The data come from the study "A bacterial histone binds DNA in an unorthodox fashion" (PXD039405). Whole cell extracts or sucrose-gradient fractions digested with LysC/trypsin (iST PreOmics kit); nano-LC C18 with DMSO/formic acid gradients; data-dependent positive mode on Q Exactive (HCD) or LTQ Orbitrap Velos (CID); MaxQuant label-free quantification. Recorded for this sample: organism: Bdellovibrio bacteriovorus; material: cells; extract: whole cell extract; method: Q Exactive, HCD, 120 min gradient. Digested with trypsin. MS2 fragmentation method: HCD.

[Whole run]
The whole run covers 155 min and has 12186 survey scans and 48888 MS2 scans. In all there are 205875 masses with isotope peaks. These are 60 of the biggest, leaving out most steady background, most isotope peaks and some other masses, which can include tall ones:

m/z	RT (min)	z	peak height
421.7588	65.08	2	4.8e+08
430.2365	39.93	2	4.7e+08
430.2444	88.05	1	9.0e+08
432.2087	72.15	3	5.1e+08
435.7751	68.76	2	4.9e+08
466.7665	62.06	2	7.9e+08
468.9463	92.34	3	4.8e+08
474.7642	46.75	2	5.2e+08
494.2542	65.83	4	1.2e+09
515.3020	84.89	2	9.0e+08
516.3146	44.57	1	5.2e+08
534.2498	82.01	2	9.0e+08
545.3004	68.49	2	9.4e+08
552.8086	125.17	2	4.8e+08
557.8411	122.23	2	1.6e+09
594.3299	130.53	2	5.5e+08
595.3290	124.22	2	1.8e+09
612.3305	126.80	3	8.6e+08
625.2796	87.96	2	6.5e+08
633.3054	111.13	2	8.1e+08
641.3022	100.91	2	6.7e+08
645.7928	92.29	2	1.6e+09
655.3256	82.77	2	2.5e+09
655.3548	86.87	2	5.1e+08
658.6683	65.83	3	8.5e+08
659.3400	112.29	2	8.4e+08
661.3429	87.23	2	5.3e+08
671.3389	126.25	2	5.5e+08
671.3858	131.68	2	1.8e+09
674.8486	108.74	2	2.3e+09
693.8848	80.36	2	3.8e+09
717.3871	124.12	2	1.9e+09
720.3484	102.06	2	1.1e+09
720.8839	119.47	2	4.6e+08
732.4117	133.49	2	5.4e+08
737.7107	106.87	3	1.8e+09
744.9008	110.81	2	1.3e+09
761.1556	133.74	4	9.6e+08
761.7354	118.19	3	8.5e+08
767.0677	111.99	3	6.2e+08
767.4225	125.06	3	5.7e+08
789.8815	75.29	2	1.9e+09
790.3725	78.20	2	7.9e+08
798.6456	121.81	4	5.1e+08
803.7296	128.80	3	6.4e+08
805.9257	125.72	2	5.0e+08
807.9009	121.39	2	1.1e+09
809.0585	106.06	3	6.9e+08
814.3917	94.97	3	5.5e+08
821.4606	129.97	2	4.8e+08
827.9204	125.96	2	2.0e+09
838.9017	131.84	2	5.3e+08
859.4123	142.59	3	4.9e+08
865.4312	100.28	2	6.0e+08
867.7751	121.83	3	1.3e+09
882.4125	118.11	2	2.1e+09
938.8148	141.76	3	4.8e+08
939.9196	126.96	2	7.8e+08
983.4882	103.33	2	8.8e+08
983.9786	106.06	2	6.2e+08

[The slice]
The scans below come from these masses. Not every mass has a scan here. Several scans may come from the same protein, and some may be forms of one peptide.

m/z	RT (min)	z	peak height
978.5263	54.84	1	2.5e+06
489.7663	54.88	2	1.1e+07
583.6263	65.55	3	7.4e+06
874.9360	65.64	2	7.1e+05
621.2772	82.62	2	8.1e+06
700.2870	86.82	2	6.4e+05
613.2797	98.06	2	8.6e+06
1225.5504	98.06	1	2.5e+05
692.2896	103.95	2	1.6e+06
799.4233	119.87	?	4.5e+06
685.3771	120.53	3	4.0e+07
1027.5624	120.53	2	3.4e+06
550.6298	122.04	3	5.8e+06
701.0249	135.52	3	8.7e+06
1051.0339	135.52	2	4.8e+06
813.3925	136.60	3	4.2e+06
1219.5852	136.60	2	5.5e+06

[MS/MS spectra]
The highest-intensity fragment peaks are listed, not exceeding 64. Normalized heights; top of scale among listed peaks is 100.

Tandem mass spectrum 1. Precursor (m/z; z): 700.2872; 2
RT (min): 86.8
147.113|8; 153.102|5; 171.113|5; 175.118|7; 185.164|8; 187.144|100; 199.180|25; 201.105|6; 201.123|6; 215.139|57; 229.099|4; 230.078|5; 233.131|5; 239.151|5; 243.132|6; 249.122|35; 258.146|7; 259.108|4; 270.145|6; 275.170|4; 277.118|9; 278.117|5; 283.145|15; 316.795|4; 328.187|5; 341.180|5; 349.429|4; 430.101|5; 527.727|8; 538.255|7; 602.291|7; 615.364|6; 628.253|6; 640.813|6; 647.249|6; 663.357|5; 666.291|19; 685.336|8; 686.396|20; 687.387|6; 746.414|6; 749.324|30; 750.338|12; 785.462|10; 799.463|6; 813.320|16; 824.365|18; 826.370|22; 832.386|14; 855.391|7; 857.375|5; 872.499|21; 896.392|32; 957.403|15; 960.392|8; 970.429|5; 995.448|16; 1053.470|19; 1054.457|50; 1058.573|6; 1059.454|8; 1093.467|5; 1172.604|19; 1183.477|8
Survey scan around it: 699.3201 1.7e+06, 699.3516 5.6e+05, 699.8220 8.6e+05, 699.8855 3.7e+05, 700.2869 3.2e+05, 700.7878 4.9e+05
Match: EFYFM[+15.9949]EM[+15.9949]NTR (0.90)
Protein: Pyruvate carboxylase (Bd3861, Q6MGR3)
Identified fragments: y1 175.118 | a2 249.122 | b2-H2O 259.108 | b2 277.118 | y5-CH4SO 602.291 | y5 666.291 | y6-CH4SO 749.324 | y6 813.320 | y7-CH4SO 896.392 | y7 960.392 | y8-CH4SO 1059.454

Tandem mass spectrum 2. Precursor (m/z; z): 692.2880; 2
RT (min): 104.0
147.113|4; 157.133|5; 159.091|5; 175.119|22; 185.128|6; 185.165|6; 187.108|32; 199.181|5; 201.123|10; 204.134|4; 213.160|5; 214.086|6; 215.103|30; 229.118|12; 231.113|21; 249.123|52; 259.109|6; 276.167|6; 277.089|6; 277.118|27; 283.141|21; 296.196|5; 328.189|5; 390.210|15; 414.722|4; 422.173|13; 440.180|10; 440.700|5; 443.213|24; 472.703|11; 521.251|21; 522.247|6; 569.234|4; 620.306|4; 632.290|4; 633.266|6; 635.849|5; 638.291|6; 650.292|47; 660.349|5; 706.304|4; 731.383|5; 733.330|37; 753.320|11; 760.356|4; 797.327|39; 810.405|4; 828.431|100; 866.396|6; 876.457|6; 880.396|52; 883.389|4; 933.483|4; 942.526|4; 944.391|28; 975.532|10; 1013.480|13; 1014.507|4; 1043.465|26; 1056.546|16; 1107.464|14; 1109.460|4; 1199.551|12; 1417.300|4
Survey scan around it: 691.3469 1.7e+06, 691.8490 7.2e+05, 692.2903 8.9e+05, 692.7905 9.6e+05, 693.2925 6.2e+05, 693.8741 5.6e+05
Relative to scan 1, this peptide measures about 16.00 Da lighter. Recurring here: scan 1's b2 and y1. Shifted by that mass: scan 1's y5 to 650.292, y6 to 797.327, y7 to 944.391.
Match: EFYFM[+15.9949]EMNTR (0.99)
Protein: Pyruvate carboxylase (Bd3861, Q6MGR3)
Identified fragments: y1 175.119 | a2 249.123 | b2-H2O 259.109 | y2 276.167 | b2 277.118 | y3 390.210 | b3-H2O 422.173 | b3 440.180 | y7-CH4SO^2 440.700 | y7^2 472.703 | y4 521.251 | b4-H2O 569.234 | y5-H2O 632.290 | y5-NH3 633.266 | y5 650.292 | y6-CH4SO 733.330 | y6 797.327 | y7-CH4SO 880.396 | y7 944.391 | y8-CH4SO 1043.465 | y8 1107.464

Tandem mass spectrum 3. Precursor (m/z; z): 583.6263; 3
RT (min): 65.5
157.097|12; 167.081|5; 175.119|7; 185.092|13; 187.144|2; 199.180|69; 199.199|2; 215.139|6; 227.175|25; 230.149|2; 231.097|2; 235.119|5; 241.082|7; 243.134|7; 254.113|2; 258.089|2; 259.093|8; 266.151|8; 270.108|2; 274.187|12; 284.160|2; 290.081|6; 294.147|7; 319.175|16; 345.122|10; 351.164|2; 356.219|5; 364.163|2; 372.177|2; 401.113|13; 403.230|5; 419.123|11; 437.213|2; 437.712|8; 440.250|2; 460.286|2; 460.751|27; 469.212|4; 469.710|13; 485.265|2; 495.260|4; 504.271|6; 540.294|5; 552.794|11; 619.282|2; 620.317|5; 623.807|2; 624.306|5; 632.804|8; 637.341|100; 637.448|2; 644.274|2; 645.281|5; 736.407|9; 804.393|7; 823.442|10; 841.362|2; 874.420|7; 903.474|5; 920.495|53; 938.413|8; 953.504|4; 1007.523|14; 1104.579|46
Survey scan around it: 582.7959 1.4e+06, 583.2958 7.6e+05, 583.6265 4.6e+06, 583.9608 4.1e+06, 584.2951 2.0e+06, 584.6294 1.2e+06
Match: IIEEC[+57.0215]PSPSVPHEVR (0.99)
Protein: Pyruvate carboxylase (Bd3861, Q6MGR3)
Identified fragments: PS-CO internal 157.097 | PS-H2O internal 167.081 | y1 175.119 | PS internal 185.092 | a2 199.180 | IE-CO internal 215.139 | b2 227.175 | EE-CO internal 231.097 | PH internal 235.119 | EE-H2O internal 241.082 | IE internal 243.134 | C[+57.0215]P internal 258.089 | EE internal 259.093 | PSV-H2O internal 266.151 | y2 274.187 | PSV internal 284.160 | EC[+57.0215] internal 290.081 | y5^2 319.175 | C[+57.0215]PS internal 345.122 | b3 356.219 | PHE internal 364.163 | IEE internal 372.177 | EEC[+57.0215]-H2O internal 401.113 | y3 403.230 | EEC[+57.0215] internal 419.123 | y8^2 460.751 | b4 485.265 | y9-H2O^2 495.260 | y9^2 504.271 | y4 540.294 | y10^2 552.794 | y5-NH3 620.317 | y11-H2O^2 623.807 | y11^2 632.804 | y5 637.341 | y6 736.407 | y7 823.442 | y8-NH3 903.474 | y8 920.495 | y9 1007.523 | y10 1104.579

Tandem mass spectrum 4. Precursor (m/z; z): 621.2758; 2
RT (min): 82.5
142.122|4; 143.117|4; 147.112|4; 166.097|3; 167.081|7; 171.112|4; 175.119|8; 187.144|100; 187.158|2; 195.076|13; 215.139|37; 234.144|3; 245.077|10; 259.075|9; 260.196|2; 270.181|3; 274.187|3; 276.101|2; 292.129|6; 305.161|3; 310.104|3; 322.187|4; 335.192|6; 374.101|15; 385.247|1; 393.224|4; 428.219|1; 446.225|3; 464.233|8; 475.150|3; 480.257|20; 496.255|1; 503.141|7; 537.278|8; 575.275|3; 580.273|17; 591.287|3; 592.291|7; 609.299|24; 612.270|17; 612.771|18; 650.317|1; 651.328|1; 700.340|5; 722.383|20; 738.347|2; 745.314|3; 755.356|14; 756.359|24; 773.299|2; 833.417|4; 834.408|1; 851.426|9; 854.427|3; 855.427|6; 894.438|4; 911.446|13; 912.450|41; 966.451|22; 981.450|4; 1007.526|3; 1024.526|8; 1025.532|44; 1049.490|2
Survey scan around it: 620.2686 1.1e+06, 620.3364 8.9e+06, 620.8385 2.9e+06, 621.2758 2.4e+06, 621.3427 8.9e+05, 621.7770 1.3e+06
Match: QM[+15.9949]DELESAFR (0.99)
Protein: Pyruvate carboxylase (Bd3861, Q6MGR3)
Identified fragments: y1 175.119 | b2-NH3 259.075 | b2 276.101 | y2-NH3 305.161 | y2 322.187 | b3-NH3 374.101 | y3 393.224 | y4 480.257 | b4-NH3 503.141 | y5-H2O 591.287 | y5 609.299 | p-H2O^2 612.270 | p-H2O^2 iso1 612.771 | y6 722.383 | y7-H2O 833.417 | y7 851.426 | y8 966.451 | y9-CH4SO 1049.490
Probable co-eluting peptide: TILGVYQETSK (2+), giving y1 147.112 | b2 215.139 | y2 234.144 | y3 335.192 | b4 385.247 | y4 464.233 | y5 592.291 | y6 755.356 | y7 854.427 | y8 911.446 | y9 1024.526

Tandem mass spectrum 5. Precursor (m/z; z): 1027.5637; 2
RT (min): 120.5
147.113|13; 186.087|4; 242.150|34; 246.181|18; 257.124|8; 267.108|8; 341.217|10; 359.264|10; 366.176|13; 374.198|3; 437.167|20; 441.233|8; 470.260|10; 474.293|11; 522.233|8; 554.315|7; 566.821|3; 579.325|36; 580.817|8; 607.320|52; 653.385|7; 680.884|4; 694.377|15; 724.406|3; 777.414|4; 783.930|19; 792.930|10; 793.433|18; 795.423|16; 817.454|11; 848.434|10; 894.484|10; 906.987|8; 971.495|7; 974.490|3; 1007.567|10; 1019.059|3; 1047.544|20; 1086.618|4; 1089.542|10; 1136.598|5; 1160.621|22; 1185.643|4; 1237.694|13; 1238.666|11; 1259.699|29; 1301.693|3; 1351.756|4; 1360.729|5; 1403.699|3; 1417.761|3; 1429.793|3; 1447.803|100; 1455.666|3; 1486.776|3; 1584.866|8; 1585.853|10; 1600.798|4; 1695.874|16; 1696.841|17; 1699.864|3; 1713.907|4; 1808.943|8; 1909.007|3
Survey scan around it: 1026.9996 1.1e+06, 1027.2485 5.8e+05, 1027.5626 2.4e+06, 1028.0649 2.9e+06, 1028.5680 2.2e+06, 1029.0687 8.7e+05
Match: LQVEHPITEIVTGYDLVK (0.99)
Protein: Pyruvate carboxylase (Bd3861, Q6MGR3)
Identified fragments: y1 147.113 | b2 242.150 | y2 246.181 | EH internal 267.108 | b3 341.217 | y3 359.264 | VEH internal 366.176 | TGYD internal 437.167 | PITE internal 441.233 | b4 470.260 | y4 474.293 | PITEI internal 554.315 | a5 579.325 | b10^2 580.817 | b5 607.320 | PITEIV internal 653.385 | b12^2 680.884 | y6 694.377 | y13^2 724.406 | y7-H2O 777.414 | y14-H2O^2 783.930 | y14^2 792.930 | y14^2 iso1 793.433 | y7 795.423 | b7 817.454 | b15^2 848.434 | y8 894.484 | y16^2 906.987 | y9 1007.567 | p-NH3^2 1019.059 | b9 1047.544 | b10 1160.621 | b11 1259.699 | b12 1360.729 | b13 1417.761 | y13-H2O 1429.793 | y13 1447.803 | y14 1584.866 | b15 1695.874 | y15 1713.907 | b16 1808.943

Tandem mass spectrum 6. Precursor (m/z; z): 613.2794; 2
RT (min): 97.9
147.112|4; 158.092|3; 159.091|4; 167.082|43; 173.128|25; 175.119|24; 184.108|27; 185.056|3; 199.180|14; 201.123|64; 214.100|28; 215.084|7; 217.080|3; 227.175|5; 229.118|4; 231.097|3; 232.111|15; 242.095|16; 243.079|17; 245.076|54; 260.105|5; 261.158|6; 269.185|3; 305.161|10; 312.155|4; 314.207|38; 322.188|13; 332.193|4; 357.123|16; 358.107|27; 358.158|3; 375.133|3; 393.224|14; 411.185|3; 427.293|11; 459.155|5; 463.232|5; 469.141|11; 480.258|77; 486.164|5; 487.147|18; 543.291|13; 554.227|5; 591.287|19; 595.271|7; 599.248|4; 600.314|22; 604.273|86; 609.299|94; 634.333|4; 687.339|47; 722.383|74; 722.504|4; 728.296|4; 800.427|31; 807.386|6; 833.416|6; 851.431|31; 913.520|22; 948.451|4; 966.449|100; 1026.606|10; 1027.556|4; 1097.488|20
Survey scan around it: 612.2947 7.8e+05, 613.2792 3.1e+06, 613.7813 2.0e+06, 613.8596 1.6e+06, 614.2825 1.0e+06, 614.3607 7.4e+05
Relative to scan 4, the neutral mass is about 15.99 Da lighter. The peaks in common include that scan's y1, y2, y3, y4, y5, y6, y7 and y8. Shifted by that mass: scan 4's b2 to 260.105.
Match: QMDELESAFR (0.99)
Protein: Pyruvate carboxylase (Bd3861, Q6MGR3)
Identified fragments: y1-NH3 158.092 | y1 175.119 | ES internal 217.080 | a2 232.111 | b2-H2O 242.095 | b2-NH3 243.079 | DE internal 245.076 | b2 260.105 | y2-NH3 305.161 | y2 322.188 | b3-H2O 357.123 | b3-NH3 358.107 | b3 375.133 | y3 393.224 | y4-NH3 463.232 | y4 480.258 | b4-H2O 486.164 | b4-NH3 487.147 | y5-H2O 591.287 | b5-H2O 599.248 | p-H2O^2 604.273 | y5 609.299 | y6 722.383 | b6-H2O 728.296 | y7-H2O 833.416 | y7 851.431 | y8-H2O 948.451 | y8 966.449 | y9 1097.488
Probable co-eluting peptide: SILLLSGPNAGGK (2+), giving y1 147.112 | b2 201.123 | y3 261.158 | b3 314.207 | y4 332.193 | b4 427.293 | y6 543.291 | y7 600.314 | y8 687.339 | y9 800.427

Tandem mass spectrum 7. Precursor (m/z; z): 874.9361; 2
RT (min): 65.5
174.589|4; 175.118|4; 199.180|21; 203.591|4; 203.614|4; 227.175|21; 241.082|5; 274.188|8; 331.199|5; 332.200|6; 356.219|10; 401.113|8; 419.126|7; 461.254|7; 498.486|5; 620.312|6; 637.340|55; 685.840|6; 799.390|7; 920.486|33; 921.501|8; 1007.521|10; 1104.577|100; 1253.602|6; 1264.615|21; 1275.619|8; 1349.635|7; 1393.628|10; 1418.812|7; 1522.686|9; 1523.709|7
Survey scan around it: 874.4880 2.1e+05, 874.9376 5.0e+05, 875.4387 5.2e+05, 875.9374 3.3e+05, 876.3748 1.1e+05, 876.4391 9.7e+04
Same neutral mass as scan 3, at another charge and at about the same time. Shared peaks include that scan's b2, b3, y1, y2, y5, y8, y9 and y10.
Match: IIEEC[+57.0215]PSPSVPHEVR (0.99)
Protein: Pyruvate carboxylase (Bd3861, Q6MGR3)
Identified fragments: y1 175.118 | a2 199.180 | b2 227.175 | y2 274.188 | b3 356.219 | y5-NH3 620.312 | y5 637.340 | y8 920.486 | y9 1007.521 | y10 1104.577 | y11 1264.615 | y12 1393.628 | y13 1522.686

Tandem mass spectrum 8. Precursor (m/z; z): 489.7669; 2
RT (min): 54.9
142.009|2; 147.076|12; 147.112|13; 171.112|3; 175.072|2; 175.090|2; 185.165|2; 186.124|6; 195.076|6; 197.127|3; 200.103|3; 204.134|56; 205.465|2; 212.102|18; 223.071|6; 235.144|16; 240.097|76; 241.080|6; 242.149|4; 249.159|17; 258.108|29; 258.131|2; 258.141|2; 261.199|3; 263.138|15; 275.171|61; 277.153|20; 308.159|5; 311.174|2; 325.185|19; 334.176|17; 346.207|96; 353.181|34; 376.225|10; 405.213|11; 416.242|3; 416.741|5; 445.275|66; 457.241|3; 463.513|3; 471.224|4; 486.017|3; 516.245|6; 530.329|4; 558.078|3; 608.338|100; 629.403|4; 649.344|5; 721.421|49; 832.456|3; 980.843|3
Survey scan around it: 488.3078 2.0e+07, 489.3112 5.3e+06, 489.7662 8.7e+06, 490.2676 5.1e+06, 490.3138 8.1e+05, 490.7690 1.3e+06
Match: EQIYVAAGK (0.99)
Protein: Pyruvate carboxylase (Bd3861, Q6MGR3)
Identified fragments: y1 147.112 | VA internal 171.112 | y2-H2O 186.124 | AAG internal 200.103 | y2 204.134 | YV-CO internal 235.144 | b2-H2O 240.097 | b2-NH3 241.080 | QI internal 242.149 | IY-CO internal 249.159 | b2 258.108 | y3-NH3 258.141 | YV internal 263.138 | y3 275.171 | IY internal 277.153 | YVA internal 334.176 | y4 346.207 | b3-H2O 353.181 | IYV internal 376.225 | QIY internal 405.213 | y5 445.275 | b4-H2O 516.245 | y6 608.338 | y7 721.421 | y8-NH3 832.456

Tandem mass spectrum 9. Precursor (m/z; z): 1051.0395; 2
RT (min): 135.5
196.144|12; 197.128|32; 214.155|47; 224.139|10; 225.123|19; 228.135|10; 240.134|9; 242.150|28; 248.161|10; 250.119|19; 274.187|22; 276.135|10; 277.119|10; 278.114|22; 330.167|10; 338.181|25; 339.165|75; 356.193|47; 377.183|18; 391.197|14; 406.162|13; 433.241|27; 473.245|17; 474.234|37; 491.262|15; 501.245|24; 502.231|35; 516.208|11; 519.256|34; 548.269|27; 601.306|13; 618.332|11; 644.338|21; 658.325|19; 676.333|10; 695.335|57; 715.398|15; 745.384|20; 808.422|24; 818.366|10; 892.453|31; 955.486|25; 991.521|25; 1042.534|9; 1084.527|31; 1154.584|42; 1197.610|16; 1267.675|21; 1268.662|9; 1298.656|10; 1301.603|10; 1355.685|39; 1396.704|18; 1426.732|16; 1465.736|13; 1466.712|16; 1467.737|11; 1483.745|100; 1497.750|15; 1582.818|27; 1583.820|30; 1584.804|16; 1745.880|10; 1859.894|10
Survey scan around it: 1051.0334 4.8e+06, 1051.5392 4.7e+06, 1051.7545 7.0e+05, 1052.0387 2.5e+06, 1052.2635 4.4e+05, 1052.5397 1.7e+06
Match: QINYVGAGTIEFIFDNATK (0.90)
Protein: Pyruvate carboxylase (Bd3861, Q6MGR3)
Identified fragments: a2 214.155 | b2-H2O 224.139 | b2-NH3 225.123 | IN internal 228.135 | b2 242.150 | y2 248.161 | NY-CO internal 250.119 | EF internal 277.119 | NY internal 278.114 | b3-H2O 338.181 | b3-NH3 339.165 | b3 356.193 | NYV internal 377.183 | INY internal 391.197 | y4 433.241 | a4 491.262 | b4-H2O 501.245 | b4-NH3 502.231 | b4 519.256 | y5 548.269 | b5-NH3 601.306 | b5 618.332 | b6-NH3 658.325 | y6 695.335 | y7 808.422 | y8 955.486 | p-NH3^2 1042.534 | y9 1084.527 | y10 1197.610 | y11 1298.656 | y12 1355.685 | y13 1426.732 | y14-H2O 1465.736 | y14-NH3 1466.712 | y14 1483.745 | y15 1582.818 | y15 iso1 1583.820 | y16 1745.880 | y17 1859.894

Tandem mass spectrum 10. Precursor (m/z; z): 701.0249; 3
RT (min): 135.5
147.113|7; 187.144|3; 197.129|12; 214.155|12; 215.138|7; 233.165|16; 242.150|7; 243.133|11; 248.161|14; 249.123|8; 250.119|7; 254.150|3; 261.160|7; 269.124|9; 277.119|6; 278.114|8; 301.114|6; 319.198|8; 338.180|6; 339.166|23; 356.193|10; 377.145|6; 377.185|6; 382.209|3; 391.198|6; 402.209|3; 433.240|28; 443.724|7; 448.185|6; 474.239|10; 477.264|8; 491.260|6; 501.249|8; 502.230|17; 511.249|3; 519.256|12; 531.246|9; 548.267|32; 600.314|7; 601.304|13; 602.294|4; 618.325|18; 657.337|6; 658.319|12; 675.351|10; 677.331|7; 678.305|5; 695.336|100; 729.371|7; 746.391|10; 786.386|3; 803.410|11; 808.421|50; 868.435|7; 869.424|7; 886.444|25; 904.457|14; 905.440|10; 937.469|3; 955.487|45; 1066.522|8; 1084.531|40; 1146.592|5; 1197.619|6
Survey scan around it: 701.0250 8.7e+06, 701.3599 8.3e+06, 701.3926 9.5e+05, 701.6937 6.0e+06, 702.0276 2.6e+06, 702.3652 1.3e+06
Same neutral mass as scan 9, in a different charge state and at about the same time. Shared peaks include scan 9's y2, y4, y5, y6, y7, y8, y9 and y10.
Match: QINYVGAGTIEFIFDNATK (0.99)
Protein: Pyruvate carboxylase (Bd3861, Q6MGR3)
Identified fragments: y1 147.113 | TI-CO internal 187.144 | TI-H2O internal 197.129 | a2 214.155 | TI internal 215.138 | FI-CO internal 233.165 | b2 242.150 | IE internal 243.133 | y2 248.161 | EF-CO internal 249.123 | NY-CO internal 250.119 | FI internal 261.160 | EF internal 277.119 | NY internal 278.114 | DNA internal 301.114 | y3 319.198 | b3-H2O 338.180 | b3-NH3 339.166 | b3 356.193 | FDN internal 377.145 | NYV internal 377.185 | INY internal 391.198 | y4 433.240 | FDNA internal 448.185 | a4 491.260 | b4-H2O 501.249 | b4-NH3 502.230 | b4 519.256 | y5-NH3 531.246 | y5 548.267 | b5-H2O 600.314 | b5-NH3 601.304 | b5 618.325 | b6-H2O 657.337 | b6-NH3 658.319 | b6 675.351 | y6-H2O 677.331 | y6-NH3 678.305 | y6 695.336 | b7 746.391 | b8-NH3 786.386 | b8 803.410 | y7 808.421 | b9-H2O 886.444 | b9 904.457 | y8-H2O 937.469 | y8 955.487 | y9-H2O 1066.522 | y9 1084.531 | b11 1146.592 | y10 1197.619

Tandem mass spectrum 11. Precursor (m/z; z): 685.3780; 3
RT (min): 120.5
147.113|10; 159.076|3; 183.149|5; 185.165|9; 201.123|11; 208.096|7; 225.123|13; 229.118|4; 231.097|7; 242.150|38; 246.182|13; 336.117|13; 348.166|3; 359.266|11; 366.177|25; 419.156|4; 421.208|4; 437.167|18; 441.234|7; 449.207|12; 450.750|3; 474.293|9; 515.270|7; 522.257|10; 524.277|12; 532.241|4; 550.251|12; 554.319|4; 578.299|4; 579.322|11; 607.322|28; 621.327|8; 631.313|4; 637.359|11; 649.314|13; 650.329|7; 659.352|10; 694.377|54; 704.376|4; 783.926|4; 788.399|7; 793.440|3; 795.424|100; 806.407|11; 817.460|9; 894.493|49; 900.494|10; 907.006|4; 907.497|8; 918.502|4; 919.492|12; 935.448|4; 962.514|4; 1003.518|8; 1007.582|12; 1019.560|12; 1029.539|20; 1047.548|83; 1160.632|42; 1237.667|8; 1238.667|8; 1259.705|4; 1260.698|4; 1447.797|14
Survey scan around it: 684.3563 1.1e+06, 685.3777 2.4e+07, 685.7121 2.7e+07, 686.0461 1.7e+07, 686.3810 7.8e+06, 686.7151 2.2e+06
The same neutral mass as scan 5, at another charge and at about the same time. Recurring here: scan 5's y3, y4, y6, y7, y8, y9, y13 and y16^2.
Match: LQVEHPITEIVTGYDLVK (0.99)
Protein: Pyruvate carboxylase (Bd3861, Q6MGR3)
Identified fragments: y1 147.113 | TG internal 159.076 | VT internal 201.123 | b2-NH3 225.123 | VE internal 229.118 | TE internal 231.097 | b2 242.150 | y2 246.182 | GYD internal 336.117 | VEH-H2O internal 348.166 | y3 359.266 | VEH internal 366.177 | VTGY internal 421.208 | TGYD internal 437.167 | PITE internal 441.234 | GYDL internal 449.207 | b8-H2O^2 450.750 | y4 474.293 | b9-H2O^2 515.270 | b9^2 524.277 | PITEI internal 554.319 | a5 579.322 | b5 607.322 | y5 637.359 | y6 694.377 | b6 704.376 | y14-H2O^2 783.926 | y7 795.424 | b7 817.460 | y8 894.493 | b8-H2O 900.494 | y16^2 907.006 | b8 918.502 | y17-NH3^2 962.514 | y9 1007.582 | b9-H2O 1029.539 | b9 1047.548 | b10 1160.632 | y11 1237.667 | y11 iso1 1238.667 | b11 1259.705 | b11 iso1 1260.698 | y13 1447.797

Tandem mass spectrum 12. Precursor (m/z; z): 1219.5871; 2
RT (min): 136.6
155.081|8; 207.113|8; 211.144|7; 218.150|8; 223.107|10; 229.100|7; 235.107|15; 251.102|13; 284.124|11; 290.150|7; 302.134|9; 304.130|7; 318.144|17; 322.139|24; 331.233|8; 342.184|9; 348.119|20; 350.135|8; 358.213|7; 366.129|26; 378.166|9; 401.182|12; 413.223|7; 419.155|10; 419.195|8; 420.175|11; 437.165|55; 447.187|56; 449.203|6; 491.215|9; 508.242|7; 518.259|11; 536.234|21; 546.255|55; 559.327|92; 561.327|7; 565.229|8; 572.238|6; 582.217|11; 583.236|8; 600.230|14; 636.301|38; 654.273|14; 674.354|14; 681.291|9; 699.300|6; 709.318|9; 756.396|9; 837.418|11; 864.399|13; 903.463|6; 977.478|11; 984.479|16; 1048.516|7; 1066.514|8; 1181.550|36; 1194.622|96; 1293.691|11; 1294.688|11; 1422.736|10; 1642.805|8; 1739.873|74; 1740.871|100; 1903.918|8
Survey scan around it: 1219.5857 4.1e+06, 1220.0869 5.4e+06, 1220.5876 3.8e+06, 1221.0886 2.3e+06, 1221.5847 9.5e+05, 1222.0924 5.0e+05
Match: VDSYAYPGYEVPIFYDPMIAK (0.99)
Protein: Pyruvate carboxylase (Bd3861, Q6MGR3)
Identified fragments: y2 218.150 | b3-H2O 284.124 | b3 302.134 | SYA-H2O internal 304.130 | YPG internal 318.144 | SYA internal 322.139 | y3 331.233 | PMI internal 342.184 | DSY-H2O internal 348.119 | GYE internal 350.135 | PIF internal 358.213 | DSY internal 366.129 | PMIA internal 413.223 | DSYA internal 437.165 | b4-H2O 447.187 | GYEV internal 449.203 | a5 508.242 | b5 536.234 | PGYEV internal 546.255 | y5 559.327 | PIFYD internal 636.301 | y6 674.354 | b6-H2O 681.291 | b6 699.300 | y7 837.418 | y8 984.479 | y10 1194.622 | y11 1293.691 | y11 iso1 1294.688 | y12 1422.736 | y14 1642.805 | y15 1739.873 | y15 iso1 1740.871

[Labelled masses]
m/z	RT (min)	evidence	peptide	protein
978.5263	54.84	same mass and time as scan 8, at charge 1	EQIYVAAGK	Pyruvate carboxylase (Q6MGR3)
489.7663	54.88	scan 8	EQIYVAAGK	Pyruvate carboxylase (Q6MGR3)
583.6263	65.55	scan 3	IIEEC[+57.0215]PSPSVPHEVR	Pyruvate carboxylase (Q6MGR3)
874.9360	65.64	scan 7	IIEEC[+57.0215]PSPSVPHEVR	Pyruvate carboxylase (Q6MGR3)
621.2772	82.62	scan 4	QM[+15.9949]DELESAFR	Pyruvate carboxylase (Q6MGR3)
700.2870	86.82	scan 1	EFYFM[+15.9949]EM[+15.9949]NTR	Pyruvate carboxylase (Q6MGR3)
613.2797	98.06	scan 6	QMDELESAFR	Pyruvate carboxylase (Q6MGR3)
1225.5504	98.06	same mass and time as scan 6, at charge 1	QMDELESAFR	Pyruvate carboxylase (Q6MGR3)
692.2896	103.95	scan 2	EFYFM[+15.9949]EMNTR	Pyruvate carboxylase (Q6MGR3)
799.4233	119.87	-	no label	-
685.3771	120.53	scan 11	LQVEHPITEIVTGYDLVK	Pyruvate carboxylase (Q6MGR3)
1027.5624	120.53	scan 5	LQVEHPITEIVTGYDLVK	Pyruvate carboxylase (Q6MGR3)
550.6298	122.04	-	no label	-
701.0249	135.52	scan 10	QINYVGAGTIEFIFDNATK	Pyruvate carboxylase (Q6MGR3)
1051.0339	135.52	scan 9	QINYVGAGTIEFIFDNATK	Pyruvate carboxylase (Q6MGR3)
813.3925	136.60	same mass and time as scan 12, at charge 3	VDSYAYPGYEVPIFYDPMIAK	Pyruvate carboxylase (Q6MGR3)
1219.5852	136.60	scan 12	VDSYAYPGYEVPIFYDPMIAK	Pyruvate carboxylase (Q6MGR3)

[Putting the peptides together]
- Scans 1, 2, 3, 4, 5, 6, 7, 8, 9, 10, 11 and 12: 7 peptides of Pyruvate carboxylase (Bd3861, Q6MGR3). These scans cover residues 175-184, 240-254, 267-322 and 370-390 of its 500 residues.